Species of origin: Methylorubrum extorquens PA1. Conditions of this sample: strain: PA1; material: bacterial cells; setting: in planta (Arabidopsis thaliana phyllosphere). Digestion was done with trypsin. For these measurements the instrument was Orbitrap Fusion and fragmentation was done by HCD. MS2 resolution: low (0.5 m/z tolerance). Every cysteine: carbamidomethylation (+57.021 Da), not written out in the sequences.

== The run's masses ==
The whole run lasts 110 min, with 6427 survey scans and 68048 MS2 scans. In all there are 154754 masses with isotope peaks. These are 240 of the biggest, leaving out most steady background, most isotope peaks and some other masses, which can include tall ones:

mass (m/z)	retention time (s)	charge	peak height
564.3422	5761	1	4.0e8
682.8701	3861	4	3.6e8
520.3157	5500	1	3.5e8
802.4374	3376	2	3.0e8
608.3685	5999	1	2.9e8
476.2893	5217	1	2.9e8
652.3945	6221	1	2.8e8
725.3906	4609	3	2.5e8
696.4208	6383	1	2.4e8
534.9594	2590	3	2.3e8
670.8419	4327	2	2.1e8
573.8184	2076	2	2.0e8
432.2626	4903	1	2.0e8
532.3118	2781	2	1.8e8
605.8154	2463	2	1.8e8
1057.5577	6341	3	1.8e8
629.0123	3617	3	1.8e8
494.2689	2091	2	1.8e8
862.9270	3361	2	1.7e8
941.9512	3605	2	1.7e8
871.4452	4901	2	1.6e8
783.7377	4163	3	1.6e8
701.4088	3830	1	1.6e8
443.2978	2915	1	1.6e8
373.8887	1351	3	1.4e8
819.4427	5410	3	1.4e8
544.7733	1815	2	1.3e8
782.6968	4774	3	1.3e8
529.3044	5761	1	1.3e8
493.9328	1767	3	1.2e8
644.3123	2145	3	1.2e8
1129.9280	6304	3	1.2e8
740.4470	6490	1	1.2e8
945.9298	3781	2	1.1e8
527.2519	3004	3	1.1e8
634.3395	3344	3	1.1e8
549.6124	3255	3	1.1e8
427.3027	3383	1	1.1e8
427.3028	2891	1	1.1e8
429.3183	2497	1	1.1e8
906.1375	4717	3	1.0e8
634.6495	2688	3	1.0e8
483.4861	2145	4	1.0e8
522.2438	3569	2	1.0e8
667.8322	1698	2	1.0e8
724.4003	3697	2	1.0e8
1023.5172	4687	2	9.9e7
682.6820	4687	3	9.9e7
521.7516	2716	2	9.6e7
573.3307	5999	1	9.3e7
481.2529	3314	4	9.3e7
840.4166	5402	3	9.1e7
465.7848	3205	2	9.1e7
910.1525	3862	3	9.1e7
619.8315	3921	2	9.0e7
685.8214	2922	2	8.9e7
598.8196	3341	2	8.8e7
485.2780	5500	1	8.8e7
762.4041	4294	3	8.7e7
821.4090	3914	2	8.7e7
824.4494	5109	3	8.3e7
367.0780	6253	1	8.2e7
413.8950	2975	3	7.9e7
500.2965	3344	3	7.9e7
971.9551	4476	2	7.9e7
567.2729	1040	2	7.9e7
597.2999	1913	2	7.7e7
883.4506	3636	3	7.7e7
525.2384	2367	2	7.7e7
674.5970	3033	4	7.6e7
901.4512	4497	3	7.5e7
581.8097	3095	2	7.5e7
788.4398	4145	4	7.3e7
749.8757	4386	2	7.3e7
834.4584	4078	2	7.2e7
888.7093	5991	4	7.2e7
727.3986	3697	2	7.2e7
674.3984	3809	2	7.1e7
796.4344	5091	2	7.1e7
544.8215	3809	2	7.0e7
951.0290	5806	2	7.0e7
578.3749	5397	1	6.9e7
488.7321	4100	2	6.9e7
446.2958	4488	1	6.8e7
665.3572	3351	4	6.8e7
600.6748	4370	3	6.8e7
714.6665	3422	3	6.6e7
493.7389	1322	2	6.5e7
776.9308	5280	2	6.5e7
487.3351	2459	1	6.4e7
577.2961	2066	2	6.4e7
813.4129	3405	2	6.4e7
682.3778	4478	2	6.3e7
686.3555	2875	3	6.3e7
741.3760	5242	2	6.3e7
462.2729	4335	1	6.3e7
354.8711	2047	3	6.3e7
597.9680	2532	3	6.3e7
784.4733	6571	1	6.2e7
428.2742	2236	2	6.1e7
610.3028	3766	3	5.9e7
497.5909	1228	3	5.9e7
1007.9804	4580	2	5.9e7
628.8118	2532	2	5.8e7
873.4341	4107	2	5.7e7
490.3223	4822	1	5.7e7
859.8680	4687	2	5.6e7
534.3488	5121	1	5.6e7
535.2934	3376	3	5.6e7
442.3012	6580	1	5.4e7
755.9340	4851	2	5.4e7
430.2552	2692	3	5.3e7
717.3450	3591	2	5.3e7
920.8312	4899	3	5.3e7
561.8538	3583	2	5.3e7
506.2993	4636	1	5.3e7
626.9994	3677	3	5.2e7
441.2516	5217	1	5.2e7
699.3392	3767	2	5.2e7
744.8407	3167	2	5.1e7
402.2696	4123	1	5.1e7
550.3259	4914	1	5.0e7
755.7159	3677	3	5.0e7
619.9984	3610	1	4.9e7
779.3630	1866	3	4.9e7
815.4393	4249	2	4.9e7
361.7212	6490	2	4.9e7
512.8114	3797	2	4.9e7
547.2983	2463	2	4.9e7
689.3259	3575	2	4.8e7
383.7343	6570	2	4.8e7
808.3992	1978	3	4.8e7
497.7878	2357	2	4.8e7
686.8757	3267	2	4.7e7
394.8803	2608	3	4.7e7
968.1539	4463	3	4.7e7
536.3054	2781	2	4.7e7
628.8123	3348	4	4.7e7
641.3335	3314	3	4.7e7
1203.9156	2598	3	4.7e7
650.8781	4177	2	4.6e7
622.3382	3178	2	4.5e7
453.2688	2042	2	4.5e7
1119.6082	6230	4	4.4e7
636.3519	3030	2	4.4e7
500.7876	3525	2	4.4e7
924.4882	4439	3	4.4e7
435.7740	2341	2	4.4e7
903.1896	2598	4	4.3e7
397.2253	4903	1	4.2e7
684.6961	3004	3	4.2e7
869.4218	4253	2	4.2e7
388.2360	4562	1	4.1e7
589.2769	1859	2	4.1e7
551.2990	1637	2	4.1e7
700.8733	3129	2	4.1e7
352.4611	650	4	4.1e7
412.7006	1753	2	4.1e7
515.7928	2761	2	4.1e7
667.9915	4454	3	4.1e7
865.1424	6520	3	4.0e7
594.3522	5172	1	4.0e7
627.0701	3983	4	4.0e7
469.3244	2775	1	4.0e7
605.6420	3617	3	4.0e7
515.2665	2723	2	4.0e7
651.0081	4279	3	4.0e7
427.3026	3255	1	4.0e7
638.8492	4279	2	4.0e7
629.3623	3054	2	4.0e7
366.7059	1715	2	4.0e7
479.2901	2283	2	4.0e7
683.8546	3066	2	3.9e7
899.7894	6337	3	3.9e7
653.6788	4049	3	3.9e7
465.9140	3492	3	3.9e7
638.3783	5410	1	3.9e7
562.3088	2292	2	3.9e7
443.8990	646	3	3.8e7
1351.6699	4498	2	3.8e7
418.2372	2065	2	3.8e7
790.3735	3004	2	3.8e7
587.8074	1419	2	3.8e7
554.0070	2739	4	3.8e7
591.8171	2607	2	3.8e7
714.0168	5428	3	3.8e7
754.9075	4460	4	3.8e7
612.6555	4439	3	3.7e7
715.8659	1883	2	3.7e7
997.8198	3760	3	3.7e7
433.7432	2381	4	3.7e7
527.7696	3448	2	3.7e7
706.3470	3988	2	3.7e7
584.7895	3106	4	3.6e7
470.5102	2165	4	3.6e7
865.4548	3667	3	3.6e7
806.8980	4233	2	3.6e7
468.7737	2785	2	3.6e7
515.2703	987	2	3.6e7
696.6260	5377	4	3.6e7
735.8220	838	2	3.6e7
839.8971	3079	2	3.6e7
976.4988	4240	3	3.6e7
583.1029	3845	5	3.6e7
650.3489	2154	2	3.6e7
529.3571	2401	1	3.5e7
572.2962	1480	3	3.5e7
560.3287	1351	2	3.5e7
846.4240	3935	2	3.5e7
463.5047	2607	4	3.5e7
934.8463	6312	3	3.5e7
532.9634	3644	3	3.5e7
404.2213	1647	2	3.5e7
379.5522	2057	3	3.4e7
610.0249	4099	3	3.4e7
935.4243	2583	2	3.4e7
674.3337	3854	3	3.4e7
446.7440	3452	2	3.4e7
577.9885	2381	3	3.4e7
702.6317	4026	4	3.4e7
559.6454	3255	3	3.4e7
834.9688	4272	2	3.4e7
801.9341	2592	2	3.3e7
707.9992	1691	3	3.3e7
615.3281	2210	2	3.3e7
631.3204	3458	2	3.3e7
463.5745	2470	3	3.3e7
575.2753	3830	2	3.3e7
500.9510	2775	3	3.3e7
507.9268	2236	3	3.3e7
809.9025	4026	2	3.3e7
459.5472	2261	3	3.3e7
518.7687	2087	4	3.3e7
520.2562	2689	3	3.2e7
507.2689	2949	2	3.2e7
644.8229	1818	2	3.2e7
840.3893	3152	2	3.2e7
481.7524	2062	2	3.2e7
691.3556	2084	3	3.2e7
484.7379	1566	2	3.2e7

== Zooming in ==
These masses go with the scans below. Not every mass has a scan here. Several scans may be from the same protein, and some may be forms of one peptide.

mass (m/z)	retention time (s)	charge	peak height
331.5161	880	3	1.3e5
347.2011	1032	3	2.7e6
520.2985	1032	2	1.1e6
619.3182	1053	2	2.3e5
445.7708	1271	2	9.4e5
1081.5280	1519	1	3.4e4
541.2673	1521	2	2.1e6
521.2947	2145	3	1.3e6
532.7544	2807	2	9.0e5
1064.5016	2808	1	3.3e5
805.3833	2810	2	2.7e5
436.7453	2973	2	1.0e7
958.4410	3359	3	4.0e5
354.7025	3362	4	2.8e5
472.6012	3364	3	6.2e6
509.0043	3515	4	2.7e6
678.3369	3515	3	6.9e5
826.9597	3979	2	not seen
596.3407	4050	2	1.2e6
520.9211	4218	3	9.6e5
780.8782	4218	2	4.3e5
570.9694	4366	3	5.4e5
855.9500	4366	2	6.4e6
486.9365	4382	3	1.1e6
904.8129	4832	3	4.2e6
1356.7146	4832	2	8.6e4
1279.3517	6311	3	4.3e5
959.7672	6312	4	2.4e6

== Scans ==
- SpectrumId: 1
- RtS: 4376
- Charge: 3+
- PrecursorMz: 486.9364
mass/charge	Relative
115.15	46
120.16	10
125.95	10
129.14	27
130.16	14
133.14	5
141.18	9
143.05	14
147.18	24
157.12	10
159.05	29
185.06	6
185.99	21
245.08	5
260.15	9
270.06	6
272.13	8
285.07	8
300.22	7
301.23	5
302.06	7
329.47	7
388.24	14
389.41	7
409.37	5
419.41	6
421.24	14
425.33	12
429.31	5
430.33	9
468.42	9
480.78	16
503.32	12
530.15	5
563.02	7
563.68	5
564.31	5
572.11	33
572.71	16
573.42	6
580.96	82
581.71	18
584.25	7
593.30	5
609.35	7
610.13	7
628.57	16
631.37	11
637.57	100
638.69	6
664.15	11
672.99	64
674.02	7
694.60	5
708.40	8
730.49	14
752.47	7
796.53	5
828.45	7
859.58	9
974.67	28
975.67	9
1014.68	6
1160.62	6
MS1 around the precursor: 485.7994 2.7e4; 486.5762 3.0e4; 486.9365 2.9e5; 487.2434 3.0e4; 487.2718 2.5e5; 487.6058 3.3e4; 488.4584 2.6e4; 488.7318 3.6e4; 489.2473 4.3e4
Likeliest peptide: [+43.0058]-AALWDEVKDKLK 0.85 or none of these 0.15
From: Phosphate ABC transporter ATP-binding protein (pstB, A0A1S1P803, Methylorubrum extorquens)
Peak labels: 115.15 b1; 129.14 y1-H2O; 147.18 y1; 159.05 W immonium; 185.99 b2; 260.15 y2; 388.24 y3; 421.24 y7-H2O^2; 425.33 y10^3; 430.33 y7^2; 503.32 y4; 580.96 y9^2; 628.57 y10-H2O^2; 631.37 y5; 637.57 y10^2; 672.99 y11^2; 730.49 y6; 828.45 b7; 859.58 y7; 974.67 y8; 975.67 y8 M+1; 1160.62 y9

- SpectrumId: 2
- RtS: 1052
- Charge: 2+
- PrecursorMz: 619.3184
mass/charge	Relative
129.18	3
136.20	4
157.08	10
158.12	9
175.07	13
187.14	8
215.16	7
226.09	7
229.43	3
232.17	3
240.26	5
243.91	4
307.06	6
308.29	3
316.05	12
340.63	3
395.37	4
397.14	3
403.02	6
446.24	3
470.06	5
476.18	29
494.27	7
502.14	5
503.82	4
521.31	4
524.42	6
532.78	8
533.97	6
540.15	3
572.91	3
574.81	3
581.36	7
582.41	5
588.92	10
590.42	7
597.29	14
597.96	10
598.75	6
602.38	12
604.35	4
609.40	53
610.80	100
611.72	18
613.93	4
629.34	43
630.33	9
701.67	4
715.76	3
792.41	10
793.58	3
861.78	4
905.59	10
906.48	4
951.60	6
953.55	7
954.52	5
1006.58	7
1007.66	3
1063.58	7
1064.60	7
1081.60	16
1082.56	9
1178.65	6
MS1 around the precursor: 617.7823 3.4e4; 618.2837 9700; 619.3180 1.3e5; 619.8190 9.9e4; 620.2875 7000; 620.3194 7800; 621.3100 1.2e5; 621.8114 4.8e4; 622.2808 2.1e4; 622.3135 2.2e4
Likeliest peptide: RQTQDYITGR 0.99
From: Phosphate ABC transporter ATP-binding protein (pstB, A0A1S1P803, Methylorubrum extorquens)
Peak labels: 129.18 a1; 136.20 Y immonium; 157.08 y1-H2O; 175.07 y1; 215.16 y2-NH3; 232.17 y2; 446.24 y4; 609.40 y5; 610.80 prec-H2O^2; 629.34 b5; 630.33 b5 M+1; 792.41 b6; 793.58 b6 M+1; 905.59 b7; 906.48 b7 M+1; 953.55 y8; 1006.58 b8; 1007.66 b8 M+1; 1064.60 y9-NH3; 1081.60 y9; 1082.56 y9 M+1

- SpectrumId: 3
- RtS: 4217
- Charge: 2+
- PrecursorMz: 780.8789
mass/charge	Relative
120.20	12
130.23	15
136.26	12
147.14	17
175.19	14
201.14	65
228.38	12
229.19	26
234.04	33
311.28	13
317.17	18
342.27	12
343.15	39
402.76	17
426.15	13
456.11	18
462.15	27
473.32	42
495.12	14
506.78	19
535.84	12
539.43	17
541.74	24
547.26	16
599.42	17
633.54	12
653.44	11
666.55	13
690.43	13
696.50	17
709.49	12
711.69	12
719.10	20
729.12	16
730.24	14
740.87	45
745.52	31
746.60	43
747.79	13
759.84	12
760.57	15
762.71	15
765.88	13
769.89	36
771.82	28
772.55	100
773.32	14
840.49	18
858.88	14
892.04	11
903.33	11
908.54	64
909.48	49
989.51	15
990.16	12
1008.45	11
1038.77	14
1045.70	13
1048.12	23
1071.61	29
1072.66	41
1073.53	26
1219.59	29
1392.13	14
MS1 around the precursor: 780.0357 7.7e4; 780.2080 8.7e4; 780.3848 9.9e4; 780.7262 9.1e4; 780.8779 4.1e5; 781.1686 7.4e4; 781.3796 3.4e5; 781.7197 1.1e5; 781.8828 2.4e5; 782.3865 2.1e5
Likeliest peptide: DLNFYYGSFHGLK 0.99
From: Phosphate ABC transporter ATP-binding protein (pstB, A0A1S1P803, Methylorubrum extorquens)
Peak labels: 120.20 F immonium; 130.23 y1-NH3; 136.26 Y immonium; 147.14 y1; 201.14 a2; 229.19 b2; 317.17 y3; 343.15 b3; 473.32 b4-NH3; 653.44 b5; 745.52 y7; 771.82 prec-H2O^2; 908.54 y8; 1071.61 y9

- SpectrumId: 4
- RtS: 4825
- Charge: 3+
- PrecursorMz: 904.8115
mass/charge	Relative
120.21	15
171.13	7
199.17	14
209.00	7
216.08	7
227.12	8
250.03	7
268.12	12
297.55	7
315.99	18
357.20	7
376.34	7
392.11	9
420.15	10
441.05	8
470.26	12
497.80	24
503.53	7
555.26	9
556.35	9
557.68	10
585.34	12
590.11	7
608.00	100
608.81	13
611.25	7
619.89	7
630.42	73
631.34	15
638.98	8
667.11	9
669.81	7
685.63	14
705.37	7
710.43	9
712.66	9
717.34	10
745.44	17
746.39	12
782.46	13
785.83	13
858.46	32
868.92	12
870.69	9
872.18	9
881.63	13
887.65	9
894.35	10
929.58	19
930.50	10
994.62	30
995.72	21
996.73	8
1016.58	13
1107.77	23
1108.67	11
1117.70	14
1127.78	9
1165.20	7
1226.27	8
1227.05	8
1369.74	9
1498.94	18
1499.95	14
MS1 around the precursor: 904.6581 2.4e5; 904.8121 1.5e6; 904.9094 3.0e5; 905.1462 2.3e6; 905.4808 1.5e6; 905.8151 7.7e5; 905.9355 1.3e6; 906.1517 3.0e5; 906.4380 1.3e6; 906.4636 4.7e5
Likeliest peptide: TVAQRPEVILFDEPTSALDPISTGR 0.99
From: Phosphate ABC transporter ATP-binding protein (pstB, A0A1S1P803, Methylorubrum extorquens)
Peak labels: 120.21 F immonium; 315.99 y6^2; 392.11 b7^2; 420.15 y4; 497.80 b9^2; 556.35 b5; 608.00 y12^2; 630.42 y6; 631.34 y6 M+1; 685.63 b12^2; 745.44 y7; 782.46 b7; 858.46 y8; 881.63 b8; 929.58 y9; 930.50 y9 M+1; 994.62 b9; 995.72 b9 M+1; 1016.58 y10; 1107.77 b10; 1108.67 b10 M+1; 1117.70 y11; 1369.74 b12; 1498.94 b13; 1499.95 b13 M+1

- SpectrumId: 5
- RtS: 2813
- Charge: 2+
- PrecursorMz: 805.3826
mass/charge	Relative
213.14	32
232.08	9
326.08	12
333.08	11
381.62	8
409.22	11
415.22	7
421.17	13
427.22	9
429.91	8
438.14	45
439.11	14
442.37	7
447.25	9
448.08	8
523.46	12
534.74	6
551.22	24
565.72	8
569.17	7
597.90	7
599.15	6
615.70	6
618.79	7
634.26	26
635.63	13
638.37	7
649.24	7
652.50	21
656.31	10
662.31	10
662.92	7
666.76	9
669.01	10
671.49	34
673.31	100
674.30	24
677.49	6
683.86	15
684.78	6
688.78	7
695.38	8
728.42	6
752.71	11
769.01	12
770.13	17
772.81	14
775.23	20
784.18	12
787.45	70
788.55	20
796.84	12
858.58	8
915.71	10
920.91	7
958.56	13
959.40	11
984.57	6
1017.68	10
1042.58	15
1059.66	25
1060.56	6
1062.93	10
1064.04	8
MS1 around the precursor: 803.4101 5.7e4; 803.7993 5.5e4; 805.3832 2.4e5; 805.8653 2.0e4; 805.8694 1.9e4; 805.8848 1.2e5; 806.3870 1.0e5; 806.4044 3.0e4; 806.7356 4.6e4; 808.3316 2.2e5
Likeliest peptide: no peptide assigned

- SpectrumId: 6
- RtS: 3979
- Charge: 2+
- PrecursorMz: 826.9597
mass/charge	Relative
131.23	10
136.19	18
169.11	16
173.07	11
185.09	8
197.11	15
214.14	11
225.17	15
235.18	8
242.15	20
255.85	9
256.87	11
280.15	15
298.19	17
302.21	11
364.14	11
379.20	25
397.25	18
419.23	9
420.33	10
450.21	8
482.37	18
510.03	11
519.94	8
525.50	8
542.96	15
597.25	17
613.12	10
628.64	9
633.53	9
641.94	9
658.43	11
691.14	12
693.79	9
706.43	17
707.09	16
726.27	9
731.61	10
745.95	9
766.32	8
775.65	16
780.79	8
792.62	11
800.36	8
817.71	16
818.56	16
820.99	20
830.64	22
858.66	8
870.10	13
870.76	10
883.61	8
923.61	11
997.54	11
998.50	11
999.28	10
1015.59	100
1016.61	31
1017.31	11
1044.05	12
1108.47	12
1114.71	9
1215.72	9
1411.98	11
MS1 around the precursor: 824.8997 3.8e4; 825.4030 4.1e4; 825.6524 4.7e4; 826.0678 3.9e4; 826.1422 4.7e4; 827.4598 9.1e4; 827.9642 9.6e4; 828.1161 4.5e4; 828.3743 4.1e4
Likeliest peptide: LQPVTVPAALYGGNPR 0.75 or none of these 0.25
From: C4-dicarboxylate ABC transporter substrate-binding protein (BK022_20570, A0A1S1P1X3, Methylorubrum extorquens), if the peptide is right
Peak labels: 136.19 Y immonium; 214.14 a2; 225.17 b2-NH3; 242.15 b2; 420.33 b4-H2O; 706.43 y14^2; 1015.59 y10; 1016.61 y10 M+1; 1114.71 y11; 1215.72 y12; 1411.98 y14

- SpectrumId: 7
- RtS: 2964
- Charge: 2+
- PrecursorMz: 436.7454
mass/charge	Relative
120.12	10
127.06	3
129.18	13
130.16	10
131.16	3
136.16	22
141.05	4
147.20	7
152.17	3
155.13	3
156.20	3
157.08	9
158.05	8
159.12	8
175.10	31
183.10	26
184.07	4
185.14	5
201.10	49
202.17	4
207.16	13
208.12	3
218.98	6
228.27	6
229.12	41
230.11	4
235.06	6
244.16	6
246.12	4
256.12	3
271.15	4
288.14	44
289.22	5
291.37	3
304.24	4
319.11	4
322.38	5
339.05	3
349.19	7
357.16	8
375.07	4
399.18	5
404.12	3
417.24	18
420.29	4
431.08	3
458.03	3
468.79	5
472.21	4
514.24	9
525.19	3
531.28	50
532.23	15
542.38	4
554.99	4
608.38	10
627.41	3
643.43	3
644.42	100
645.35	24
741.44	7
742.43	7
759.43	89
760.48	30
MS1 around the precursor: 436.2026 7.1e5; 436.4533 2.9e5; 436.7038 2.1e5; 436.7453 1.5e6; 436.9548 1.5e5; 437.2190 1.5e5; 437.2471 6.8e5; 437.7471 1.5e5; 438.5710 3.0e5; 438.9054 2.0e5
Likeliest peptide: IDLNELR 0.80 or LDLNELR 0.20
Leucine and isoleucine cannot be told apart here.
From: Phosphate ABC transporter ATP-binding protein (pstB, A0A1S1P803, Methylorubrum extorquens)
Peak labels for the leading candidate: 157.08 y1-H2O; 175.10 y1; 201.10 a2; 229.12 b2; 271.15 y2-NH3; 288.14 y2; 417.24 y3; 514.24 y4-NH3; 531.28 y4; 532.23 y4 M+1; 627.41 y5-NH3; 644.42 y5; 645.35 y5 M+1; 741.44 y6-H2O; 742.43 y6-NH3; 759.43 y6; 760.48 y6 M+1

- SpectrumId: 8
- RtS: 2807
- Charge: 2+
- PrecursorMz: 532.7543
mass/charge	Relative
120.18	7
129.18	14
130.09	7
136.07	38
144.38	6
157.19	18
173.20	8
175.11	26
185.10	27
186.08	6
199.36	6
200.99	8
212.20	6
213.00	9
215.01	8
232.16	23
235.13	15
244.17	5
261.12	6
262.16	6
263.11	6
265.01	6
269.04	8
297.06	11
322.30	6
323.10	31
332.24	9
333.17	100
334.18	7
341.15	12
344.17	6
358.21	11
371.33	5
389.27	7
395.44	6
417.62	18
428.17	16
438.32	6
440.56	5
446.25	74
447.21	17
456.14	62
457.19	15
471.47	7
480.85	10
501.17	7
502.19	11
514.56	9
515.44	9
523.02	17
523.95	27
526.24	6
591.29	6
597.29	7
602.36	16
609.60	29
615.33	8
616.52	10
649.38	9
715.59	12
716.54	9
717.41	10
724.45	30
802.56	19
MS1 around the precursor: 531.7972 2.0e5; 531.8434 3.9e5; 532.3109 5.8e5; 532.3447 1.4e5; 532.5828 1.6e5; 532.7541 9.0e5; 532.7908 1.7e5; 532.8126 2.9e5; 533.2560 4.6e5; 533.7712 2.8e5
Compared with scan 2, the neutral mass is about 173.13 Da lighter. Shared peaks include that scan's y1, y2 and y4. Moved by the same mass: scan 2's b5 to 456.14 (b4 here).
Likeliest peptide: [-17.0265]-QTQDYITGR 0.99
From: Phosphate ABC transporter ATP-binding protein (pstB, A0A1S1P803, Methylorubrum extorquens)
Peak labels: 136.07 Y immonium; 157.19 y1-H2O; 175.11 y1; 185.10 a2; 213.00 b2; 232.16 y2; 323.10 b3-H2O; 333.17 y3; 341.15 b3; 428.17 a4 or y4-H2O; 446.25 y4; 447.21 y4 M+1; 456.14 b4; 457.19 b4 M+1; 523.95 prec-H2O^2; 724.45 y6

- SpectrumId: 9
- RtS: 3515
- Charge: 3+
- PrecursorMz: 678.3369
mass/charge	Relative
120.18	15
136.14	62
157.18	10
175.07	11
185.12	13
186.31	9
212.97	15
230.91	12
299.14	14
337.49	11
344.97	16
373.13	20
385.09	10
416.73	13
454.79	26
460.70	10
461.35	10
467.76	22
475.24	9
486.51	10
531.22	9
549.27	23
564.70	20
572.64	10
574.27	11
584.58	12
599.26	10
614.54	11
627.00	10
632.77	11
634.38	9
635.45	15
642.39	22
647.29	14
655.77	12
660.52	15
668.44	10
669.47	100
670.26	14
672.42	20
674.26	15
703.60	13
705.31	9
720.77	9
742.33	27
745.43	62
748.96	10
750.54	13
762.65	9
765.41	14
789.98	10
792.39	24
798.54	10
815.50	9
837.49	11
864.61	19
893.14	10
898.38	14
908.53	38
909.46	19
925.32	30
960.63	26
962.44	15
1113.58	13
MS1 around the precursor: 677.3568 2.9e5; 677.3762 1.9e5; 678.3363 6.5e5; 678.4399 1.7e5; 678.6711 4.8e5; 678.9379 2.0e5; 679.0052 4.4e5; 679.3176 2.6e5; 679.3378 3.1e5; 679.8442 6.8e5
Against scan 3, the neutral mass is about 472.25 Da heavier. Shared peaks include that scan's y7 and y8. Shifted by that mass: that scan's b3 to 815.50 (b7 here).
Likeliest peptide: IACKDLNFYYGSFHGLK 0.99
From: Phosphate ABC transporter ATP-binding protein (pstB, A0A1S1P803, Methylorubrum extorquens)
Peak labels: 120.18 F immonium; 136.14 Y immonium; 157.18 a2; 185.12 b2; 299.14 y3-H2O; 344.97 b3 or y6^2; 454.79 y8^2; 672.42 prec-H2O^3; 745.43 y7; 815.50 b7; 908.53 y8; 909.46 y8 M+1; 925.32 y15^2; 960.63 y16^2; 962.44 b8

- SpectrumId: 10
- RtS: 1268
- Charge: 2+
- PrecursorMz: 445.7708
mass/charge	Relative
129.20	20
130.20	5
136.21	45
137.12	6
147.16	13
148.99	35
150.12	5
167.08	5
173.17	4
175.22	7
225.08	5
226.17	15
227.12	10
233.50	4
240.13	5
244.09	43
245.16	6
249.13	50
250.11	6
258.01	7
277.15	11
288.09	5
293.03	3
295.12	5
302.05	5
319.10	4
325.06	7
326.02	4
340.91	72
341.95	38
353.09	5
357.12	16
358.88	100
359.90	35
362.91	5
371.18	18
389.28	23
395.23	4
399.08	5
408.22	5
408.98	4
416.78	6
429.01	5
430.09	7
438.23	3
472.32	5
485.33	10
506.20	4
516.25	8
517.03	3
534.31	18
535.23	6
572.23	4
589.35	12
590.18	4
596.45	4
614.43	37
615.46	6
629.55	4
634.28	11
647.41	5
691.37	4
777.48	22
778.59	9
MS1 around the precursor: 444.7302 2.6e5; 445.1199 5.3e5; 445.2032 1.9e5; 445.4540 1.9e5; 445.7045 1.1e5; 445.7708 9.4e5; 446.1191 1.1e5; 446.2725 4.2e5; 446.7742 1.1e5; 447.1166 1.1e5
Likeliest peptide: LYEKLPK 0.99
From: Phosphate ABC transporter ATP-binding protein (pstB, A0A1S1P803, Methylorubrum extorquens)
Peak labels: 129.20 y1-H2O; 136.21 Y immonium; 147.16 y1; 226.17 y2-H2O; 244.09 y2; 249.13 a2; 277.15 b2; 357.12 y3; 389.28 y6^2; 485.33 y4; 516.25 b4-H2O; 534.31 b4; 535.23 b4 M+1; 596.45 y5-H2O; 614.43 y5; 615.46 y5 M+1; 647.41 b5; 777.48 y6; 778.59 y6 M+1

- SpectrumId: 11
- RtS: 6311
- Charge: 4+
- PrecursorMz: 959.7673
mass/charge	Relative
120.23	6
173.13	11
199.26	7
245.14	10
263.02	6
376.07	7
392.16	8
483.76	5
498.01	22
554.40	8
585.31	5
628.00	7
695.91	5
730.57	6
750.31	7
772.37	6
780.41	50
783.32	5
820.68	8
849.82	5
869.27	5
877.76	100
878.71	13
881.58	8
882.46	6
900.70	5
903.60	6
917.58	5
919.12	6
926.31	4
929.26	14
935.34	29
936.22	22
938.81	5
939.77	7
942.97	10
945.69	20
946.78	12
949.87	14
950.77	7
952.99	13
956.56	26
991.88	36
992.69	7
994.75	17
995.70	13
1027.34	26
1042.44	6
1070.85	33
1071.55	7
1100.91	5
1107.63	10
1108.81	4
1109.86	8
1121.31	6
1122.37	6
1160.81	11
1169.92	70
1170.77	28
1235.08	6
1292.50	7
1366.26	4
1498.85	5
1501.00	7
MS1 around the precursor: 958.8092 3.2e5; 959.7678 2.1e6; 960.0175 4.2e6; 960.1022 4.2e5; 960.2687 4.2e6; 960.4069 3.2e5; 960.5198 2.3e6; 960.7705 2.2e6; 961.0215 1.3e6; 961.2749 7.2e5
Relative to scan 4, the neutral mass is about 1123.63 Da heavier. The peaks in common include that scan's b8, b9, b9^2, b10 and b13. Shifted by that mass, divided by the ion's charge: that scan's y6^2 to 877.76 (y15^2 here), y12^2 to 1169.92 (y21^2 here).
Likeliest peptide: TVAQRPEVILFDEPTSALDPISTGRIEELIEQLR 0.90
From: Phosphate ABC transporter ATP-binding protein (pstB, A0A1S1P803, Methylorubrum extorquens)
Peak labels: 120.23 F immonium; 173.13 a2; 498.01 b9^2; 554.40 b10^2; 628.00 b11^2; 780.41 y21^3; 877.76 y15^2; 881.58 b8; 900.70 y7; 919.12 b17-H2O^2; 935.34 y16^2; 991.88 y17^2; 994.75 b9; 995.70 b9 M+1; 1027.34 y18^2; 1070.85 y19^2; 1107.63 b10; 1108.81 b10 M+1; 1121.31 y20^2; 1160.81 y21-H2O^2; 1169.92 y21^2; 1498.85 b13

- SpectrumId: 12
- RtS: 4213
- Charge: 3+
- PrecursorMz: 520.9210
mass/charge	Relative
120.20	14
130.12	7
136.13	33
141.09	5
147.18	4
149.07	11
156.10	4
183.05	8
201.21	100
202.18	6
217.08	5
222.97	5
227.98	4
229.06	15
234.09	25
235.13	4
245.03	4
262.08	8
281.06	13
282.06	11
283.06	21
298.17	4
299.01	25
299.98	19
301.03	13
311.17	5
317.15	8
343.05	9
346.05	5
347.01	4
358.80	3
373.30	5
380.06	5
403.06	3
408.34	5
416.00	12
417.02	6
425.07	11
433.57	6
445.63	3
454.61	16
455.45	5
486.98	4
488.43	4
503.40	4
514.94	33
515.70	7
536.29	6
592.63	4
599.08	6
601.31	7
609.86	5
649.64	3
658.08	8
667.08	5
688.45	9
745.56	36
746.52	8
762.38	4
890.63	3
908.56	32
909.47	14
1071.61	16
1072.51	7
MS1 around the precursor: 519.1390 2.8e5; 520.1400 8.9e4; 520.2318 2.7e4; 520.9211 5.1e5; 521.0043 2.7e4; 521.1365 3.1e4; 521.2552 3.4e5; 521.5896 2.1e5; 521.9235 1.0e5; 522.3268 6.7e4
Same neutral mass as scan 3, at another charge and at about the same time. The peaks in common include that scan's b2, b3, y1, y3, y7, y8 and y9.
Likeliest peptide: DLNFYYGSFHGLK 0.99
From: Phosphate ABC transporter ATP-binding protein (pstB, A0A1S1P803, Methylorubrum extorquens)
Peak labels: 120.20 F immonium; 130.12 y1-NH3; 136.13 Y immonium; 147.18 y1; 201.21 a2; 229.06 b2; 317.15 y3; 343.05 b3; 373.30 y7^2; 454.61 y8^2 or y4; 514.94 prec-H2O^3; 536.29 y9^2; 609.86 y10^2; 667.08 y11^2; 688.45 y6; 745.56 y7; 746.52 y7 M+1; 908.56 y8; 909.47 y8 M+1; 1071.61 y9; 1072.51 y9 M+1

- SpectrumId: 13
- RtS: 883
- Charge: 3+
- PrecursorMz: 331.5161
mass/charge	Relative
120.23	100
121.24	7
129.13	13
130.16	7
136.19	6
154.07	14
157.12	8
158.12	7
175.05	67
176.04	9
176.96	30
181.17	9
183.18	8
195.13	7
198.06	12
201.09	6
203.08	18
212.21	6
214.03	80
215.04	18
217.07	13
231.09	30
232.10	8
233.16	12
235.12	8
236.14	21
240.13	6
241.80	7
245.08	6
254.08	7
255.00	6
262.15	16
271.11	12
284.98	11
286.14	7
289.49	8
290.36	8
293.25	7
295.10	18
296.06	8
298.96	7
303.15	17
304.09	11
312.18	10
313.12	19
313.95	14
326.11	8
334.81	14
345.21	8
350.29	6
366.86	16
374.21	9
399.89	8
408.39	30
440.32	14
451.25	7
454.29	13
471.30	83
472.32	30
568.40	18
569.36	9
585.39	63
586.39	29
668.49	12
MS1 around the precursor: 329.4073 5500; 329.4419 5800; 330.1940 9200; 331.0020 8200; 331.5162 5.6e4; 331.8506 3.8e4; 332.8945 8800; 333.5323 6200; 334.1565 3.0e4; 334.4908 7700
Likeliest peptide: IFM[+15.9949]NPAKR 0.99
From: Phosphate ABC transporter ATP-binding protein (pstB, A0A1S1P803, Methylorubrum extorquens)
Peak labels: 120.23 F immonium; 157.12 y1-H2O; 175.05 y1; 233.16 a2; 236.14 y4^2; 293.25 y5^2; 303.15 y2; 366.86 y6^2; 374.21 y3; 408.39 b3; 440.32 y7^2; 471.30 y4; 472.32 y4 M+1; 585.39 y5; 586.39 y5 M+1

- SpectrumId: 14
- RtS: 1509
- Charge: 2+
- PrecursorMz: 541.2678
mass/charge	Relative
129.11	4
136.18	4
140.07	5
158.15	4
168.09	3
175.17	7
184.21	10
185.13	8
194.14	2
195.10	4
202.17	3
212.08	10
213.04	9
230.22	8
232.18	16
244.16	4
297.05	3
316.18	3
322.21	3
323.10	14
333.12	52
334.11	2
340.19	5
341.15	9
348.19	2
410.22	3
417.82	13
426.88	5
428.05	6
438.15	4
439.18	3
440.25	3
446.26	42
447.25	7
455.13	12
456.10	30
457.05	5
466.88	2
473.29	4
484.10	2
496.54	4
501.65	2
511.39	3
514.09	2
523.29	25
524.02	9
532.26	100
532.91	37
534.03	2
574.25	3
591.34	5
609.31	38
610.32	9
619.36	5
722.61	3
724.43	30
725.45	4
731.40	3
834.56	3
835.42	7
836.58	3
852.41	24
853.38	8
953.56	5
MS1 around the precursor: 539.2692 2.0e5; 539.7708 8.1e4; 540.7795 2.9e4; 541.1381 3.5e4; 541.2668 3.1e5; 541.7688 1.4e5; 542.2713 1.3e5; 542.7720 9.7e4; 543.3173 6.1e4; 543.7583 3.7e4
Relative to scan 8, this peptide measures about 17.03 Da heavier. The peaks in common include scan 8's y1, y2, y3, y4 and y6. Moved by the same mass: scan 8's b2 to 230.22, b4 to 473.29.
Likeliest peptide: QTQDYITGR 0.99
From: Phosphate ABC transporter ATP-binding protein (pstB, A0A1S1P803, Methylorubrum extorquens)
Peak labels: 136.18 Y immonium; 158.15 y1-NH3; 175.17 y1; 202.17 a2; 212.08 b2-H2O; 230.22 b2; 232.18 y2; 316.18 y3-NH3; 333.12 y3; 340.19 b3-H2O; 341.15 b3-NH3; 417.82 y7-H2O^2; 446.26 y4; 447.25 y4 M+1; 455.13 b4-H2O; 456.10 b4-NH3; 457.05 b4-NH3 M+1; 473.29 b4; 532.26 prec-H2O^2; 591.34 y5-H2O; 609.31 y5; 610.32 y5 M+1; 724.43 y6; 725.45 y6 M+1; 731.40 b6-H2O; 835.42 y7-NH3; 836.58 y7-NH3 M+1; 852.41 y7; 853.38 y7 M+1; 953.56 y8

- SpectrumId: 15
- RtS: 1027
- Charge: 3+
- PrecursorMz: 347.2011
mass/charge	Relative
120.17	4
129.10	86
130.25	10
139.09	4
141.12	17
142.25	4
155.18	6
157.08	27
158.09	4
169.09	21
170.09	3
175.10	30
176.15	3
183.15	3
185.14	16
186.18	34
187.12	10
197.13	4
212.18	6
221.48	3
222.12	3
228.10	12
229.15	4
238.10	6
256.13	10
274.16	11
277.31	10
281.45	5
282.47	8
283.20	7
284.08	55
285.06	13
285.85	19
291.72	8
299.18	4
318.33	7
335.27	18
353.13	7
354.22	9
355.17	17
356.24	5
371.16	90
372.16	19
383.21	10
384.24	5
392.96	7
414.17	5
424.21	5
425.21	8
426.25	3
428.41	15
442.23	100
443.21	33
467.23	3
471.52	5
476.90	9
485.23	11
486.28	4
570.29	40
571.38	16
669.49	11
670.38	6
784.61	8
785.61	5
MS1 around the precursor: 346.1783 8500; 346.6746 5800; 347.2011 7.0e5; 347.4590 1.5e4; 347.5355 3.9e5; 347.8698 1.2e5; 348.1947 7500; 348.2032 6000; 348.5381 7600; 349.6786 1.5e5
Likeliest peptide: SPADVKAPVR 0.99
From: Phosphate ABC transporter ATP-binding protein (pstB, A0A1S1P803, Methylorubrum extorquens)
Peak labels: 157.08 a2 or y1-H2O; 175.10 y1; 185.14 b2; 186.18 y3^2 or b4^2; 228.10 a3; 238.10 b3-H2O; 256.13 b3; 274.16 y2; 285.85 y5^2; 335.27 b7^2 or y6^2; 354.22 y3-NH3; 371.16 y3 or b4; 392.96 y7^2; 428.41 y8^2; 442.23 y4; 443.21 y4 M+1; 476.90 y9^2; 570.29 y5; 571.38 y5 M+1; 669.49 y6; 670.38 y6 M+1; 784.61 y7; 785.61 y7 M+1

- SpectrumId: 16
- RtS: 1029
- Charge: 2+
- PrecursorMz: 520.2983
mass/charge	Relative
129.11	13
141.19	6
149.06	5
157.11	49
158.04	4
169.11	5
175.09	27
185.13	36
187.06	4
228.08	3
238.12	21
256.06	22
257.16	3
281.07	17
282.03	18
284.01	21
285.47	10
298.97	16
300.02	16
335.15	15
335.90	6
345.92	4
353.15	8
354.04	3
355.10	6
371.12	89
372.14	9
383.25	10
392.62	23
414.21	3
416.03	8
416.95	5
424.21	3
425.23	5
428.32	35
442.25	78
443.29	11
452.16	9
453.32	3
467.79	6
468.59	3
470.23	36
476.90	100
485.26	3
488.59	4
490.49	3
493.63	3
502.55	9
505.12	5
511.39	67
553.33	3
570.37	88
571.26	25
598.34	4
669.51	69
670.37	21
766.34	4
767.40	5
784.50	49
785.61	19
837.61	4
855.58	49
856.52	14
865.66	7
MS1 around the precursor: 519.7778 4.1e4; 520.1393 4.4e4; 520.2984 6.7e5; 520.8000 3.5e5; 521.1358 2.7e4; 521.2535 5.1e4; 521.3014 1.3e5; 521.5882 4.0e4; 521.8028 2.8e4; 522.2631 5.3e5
The same neutral mass as scan 15, at another charge and at about the same time. The peaks in common include scan 15's b3, y1, y4, y5, y6, y7, y8^2 and y9^2.
Likeliest peptide: SPADVKAPVR 0.99
From: Phosphate ABC transporter ATP-binding protein (pstB, A0A1S1P803, Methylorubrum extorquens)
Peak labels: 157.11 a2; 175.09 y1; 185.13 b2; 228.08 a3; 238.12 b3-H2O; 256.06 b3; 335.15 y6^2 or b7^2; 353.15 b4-H2O; 371.12 b4; 372.14 b4 M+1; 425.23 y4-NH3; 428.32 y8^2; 442.25 y4; 443.29 y4 M+1; 452.16 b5-H2O; 453.32 b5-H2O M+1; 470.23 b5; 476.90 y9^2; 511.39 prec-H2O^2; 553.33 y5-NH3; 570.37 y5; 571.26 y5 M+1; 598.34 b6; 669.51 y6; 670.37 y6 M+1; 766.34 b8; 767.40 y7-NH3; 784.50 y7; 785.61 y7 M+1; 855.58 y8; 856.52 y8 M+1

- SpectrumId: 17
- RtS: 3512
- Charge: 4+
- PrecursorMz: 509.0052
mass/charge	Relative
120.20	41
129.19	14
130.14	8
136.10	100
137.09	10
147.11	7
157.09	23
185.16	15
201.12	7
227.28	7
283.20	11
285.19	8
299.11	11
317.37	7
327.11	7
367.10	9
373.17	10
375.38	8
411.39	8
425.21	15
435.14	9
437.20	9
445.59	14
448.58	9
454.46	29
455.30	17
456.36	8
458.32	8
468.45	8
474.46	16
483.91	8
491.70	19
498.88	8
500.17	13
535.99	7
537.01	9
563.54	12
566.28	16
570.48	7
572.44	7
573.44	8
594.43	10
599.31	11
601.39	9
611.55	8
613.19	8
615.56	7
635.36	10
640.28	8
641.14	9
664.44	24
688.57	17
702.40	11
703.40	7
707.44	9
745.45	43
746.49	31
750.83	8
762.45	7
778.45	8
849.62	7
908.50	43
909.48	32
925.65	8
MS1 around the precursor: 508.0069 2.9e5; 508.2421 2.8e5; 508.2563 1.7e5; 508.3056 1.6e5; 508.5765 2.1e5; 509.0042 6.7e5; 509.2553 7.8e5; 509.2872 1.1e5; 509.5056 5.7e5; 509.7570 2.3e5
Same neutral mass as scan 9, in a different charge state and at about the same time. The peaks in common include scan 9's b2, y7 and y8.
Likeliest peptide: IACKDLNFYYGSFHGLK 0.99
From: Phosphate ABC transporter ATP-binding protein (pstB, A0A1S1P803, Methylorubrum extorquens)
Peak labels: 120.20 F immonium; 129.19 y1-H2O; 136.10 Y immonium; 147.11 y1; 157.09 a2; 185.16 b2; 317.37 y3; 327.11 b3-H2O; 454.46 y4; 563.54 b9^2; 601.39 y5; 664.44 b11-H2O^2; 688.57 y6; 745.45 y7; 908.50 y8; 909.48 y8 M+1

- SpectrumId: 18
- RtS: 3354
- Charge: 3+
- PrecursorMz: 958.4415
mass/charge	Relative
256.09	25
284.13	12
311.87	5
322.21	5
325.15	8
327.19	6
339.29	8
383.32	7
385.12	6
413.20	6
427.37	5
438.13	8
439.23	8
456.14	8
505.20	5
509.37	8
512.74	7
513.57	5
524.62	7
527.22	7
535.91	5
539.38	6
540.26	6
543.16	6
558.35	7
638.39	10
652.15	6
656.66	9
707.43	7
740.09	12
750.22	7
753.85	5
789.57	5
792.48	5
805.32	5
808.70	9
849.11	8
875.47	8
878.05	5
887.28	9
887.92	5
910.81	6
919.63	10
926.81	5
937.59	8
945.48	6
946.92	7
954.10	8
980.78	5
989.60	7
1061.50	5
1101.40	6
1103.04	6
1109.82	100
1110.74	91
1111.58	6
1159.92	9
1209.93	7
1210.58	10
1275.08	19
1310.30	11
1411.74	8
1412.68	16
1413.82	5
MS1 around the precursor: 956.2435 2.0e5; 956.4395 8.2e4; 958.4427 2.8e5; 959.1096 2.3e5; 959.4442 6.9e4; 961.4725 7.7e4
Likeliest peptide: AALAETVPAAEDVSHPDYEDTADATSAR 0.90
From: C4-dicarboxylate ABC transporter substrate-binding protein (BK022_20570, A0A1S1P1X3, Methylorubrum extorquens)
Peak labels: 256.09 b3; 327.19 b4; 456.14 b5; 505.20 y5; 539.38 b6-H2O; 638.39 b7-H2O; 740.09 y21^3; 792.48 y8; 919.63 b18^2; 1109.82 y21^2; 1210.58 a13; 1411.74 y13

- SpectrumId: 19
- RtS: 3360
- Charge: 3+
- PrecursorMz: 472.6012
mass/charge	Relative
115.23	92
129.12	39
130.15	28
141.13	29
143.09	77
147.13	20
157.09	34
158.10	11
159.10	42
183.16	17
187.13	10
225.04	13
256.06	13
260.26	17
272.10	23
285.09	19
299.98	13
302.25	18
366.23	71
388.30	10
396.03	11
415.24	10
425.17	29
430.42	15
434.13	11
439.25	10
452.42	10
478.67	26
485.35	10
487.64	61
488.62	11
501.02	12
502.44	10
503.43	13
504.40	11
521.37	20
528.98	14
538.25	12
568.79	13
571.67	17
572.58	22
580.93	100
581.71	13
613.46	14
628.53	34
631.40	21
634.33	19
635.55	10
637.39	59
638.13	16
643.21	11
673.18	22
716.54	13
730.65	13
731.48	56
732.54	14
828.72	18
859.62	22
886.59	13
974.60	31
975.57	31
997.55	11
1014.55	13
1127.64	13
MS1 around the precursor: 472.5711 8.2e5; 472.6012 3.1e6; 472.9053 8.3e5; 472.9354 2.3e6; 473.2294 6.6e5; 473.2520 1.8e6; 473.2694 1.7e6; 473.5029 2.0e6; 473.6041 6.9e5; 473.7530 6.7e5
Relative to scan 1, the neutral mass is about 43.01 Da lighter. The peaks in common include scan 1's y4, y5, y7, y7^2, y8, y9^2, y10^2 and y11^2. Shifted by that mass: scan 1's b2 to 143.09.
Likeliest peptide: AALWDEVKDKLK 0.99
From: Phosphate ABC transporter ATP-binding protein (pstB, A0A1S1P803, Methylorubrum extorquens)
Peak labels: 115.23 a2; 129.12 y1-H2O; 143.09 b2; 147.13 y1; 159.10 W immonium; 256.06 b3; 260.26 y2; 366.23 y6^2; 388.30 y3; 430.42 y7^2; 485.35 y4-H2O; 487.64 y8^2; 503.43 y4; 580.93 y9^2; 613.46 y5-H2O; 628.53 y10-H2O^2; 631.40 y5; 637.39 y10^2; 673.18 y11^2; 859.62 y7; 974.60 y8

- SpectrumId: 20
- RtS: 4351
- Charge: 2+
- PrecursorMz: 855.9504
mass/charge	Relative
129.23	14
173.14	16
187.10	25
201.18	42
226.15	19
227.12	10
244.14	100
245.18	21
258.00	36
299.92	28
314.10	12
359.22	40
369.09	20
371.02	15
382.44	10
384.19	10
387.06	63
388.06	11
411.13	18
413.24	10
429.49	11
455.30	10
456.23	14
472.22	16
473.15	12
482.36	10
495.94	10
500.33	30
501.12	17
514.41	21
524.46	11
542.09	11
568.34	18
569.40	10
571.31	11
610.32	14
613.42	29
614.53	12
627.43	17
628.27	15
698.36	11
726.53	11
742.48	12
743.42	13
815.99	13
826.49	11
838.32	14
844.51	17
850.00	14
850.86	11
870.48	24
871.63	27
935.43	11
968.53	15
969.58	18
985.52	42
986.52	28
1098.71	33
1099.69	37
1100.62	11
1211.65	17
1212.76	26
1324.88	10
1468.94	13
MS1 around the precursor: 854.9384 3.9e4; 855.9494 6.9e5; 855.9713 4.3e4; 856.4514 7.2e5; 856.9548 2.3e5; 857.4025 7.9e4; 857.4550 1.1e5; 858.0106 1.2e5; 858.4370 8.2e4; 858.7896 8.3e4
Likeliest peptide: AEGEILLDGQNVLDPK 0.99
From: Phosphate ABC transporter ATP-binding protein (pstB, A0A1S1P803, Methylorubrum extorquens)
Peak labels: 129.23 y1-H2O; 173.14 a2; 201.18 b2; 226.15 y2-H2O; 244.14 y2; 258.00 b3; 359.22 y3; 369.09 b4-H2O; 387.06 b4; 388.06 b4 M+1; 455.30 y4-NH3; 472.22 y4 or a5; 482.36 b5-H2O; 500.33 b5; 571.31 y5; 613.42 b6; 614.53 b6 M+1; 698.36 a7; 726.53 b7; 870.48 y8; 968.53 y9-NH3; 985.52 y9; 986.52 y9 M+1; 1098.71 y10; 1211.65 y11; 1324.88 y12

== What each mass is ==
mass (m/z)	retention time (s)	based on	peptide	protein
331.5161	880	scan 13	IFM[+15.9949]NPAKR	pstB
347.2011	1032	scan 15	SPADVKAPVR	pstB
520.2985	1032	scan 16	SPADVKAPVR	pstB
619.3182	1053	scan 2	RQTQDYITGR	pstB
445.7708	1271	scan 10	LYEKLPK	pstB
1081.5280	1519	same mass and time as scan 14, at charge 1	QTQDYITGR	pstB
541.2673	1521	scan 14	QTQDYITGR	pstB
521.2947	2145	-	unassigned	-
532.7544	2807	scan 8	[-17.0265]-QTQDYITGR	pstB
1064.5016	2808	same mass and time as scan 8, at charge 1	[-17.0265]-QTQDYITGR	pstB
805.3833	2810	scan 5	unassigned	-
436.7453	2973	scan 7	IDLNELR (I or L uncertain)	pstB
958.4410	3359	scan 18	AALAETVPAAEDVSHPDYEDTADATSAR	C4-dicarboxylate ABC transporter substrate-binding protein (A0A1S1P1X3)
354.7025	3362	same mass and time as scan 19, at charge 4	AALWDEVKDKLK	pstB
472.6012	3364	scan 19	AALWDEVKDKLK	pstB
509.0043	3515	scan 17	IACKDLNFYYGSFHGLK	pstB
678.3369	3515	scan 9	IACKDLNFYYGSFHGLK	pstB
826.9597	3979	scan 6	LQPVTVPAALYGGNPR (uncertain)	C4-dicarboxylate ABC transporter substrate-binding protein (A0A1S1P1X3), if the peptide is right
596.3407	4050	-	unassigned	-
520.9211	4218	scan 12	DLNFYYGSFHGLK	pstB
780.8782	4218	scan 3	DLNFYYGSFHGLK	pstB
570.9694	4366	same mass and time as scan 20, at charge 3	AEGEILLDGQNVLDPK	pstB
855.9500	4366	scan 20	AEGEILLDGQNVLDPK	pstB
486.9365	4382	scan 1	[+43.0058]-AALWDEVKDKLK	pstB
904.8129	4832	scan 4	TVAQRPEVILFDEPTSALDPISTGR	pstB
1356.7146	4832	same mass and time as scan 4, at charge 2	TVAQRPEVILFDEPTSALDPISTGR	pstB
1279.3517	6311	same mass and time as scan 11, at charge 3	TVAQRPEVILFDEPTSALDPISTGRIEELIEQLR	pstB
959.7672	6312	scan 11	TVAQRPEVILFDEPTSALDPISTGRIEELIEQLR	pstB

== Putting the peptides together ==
- Scans 1, 2, 3, 4, 7, 8, 9, 10, 11, 12, 13, 14, 15, 16, 17, 19 and 20: 12 peptides of Phosphate ABC transporter ATP-binding protein (pstB, A0A1S1P803, Methylorubrum extorquens). These scans cover residues 15-41, 82-104, 131-137, 151-162, 181-214 and 253-269 of its 271 residues.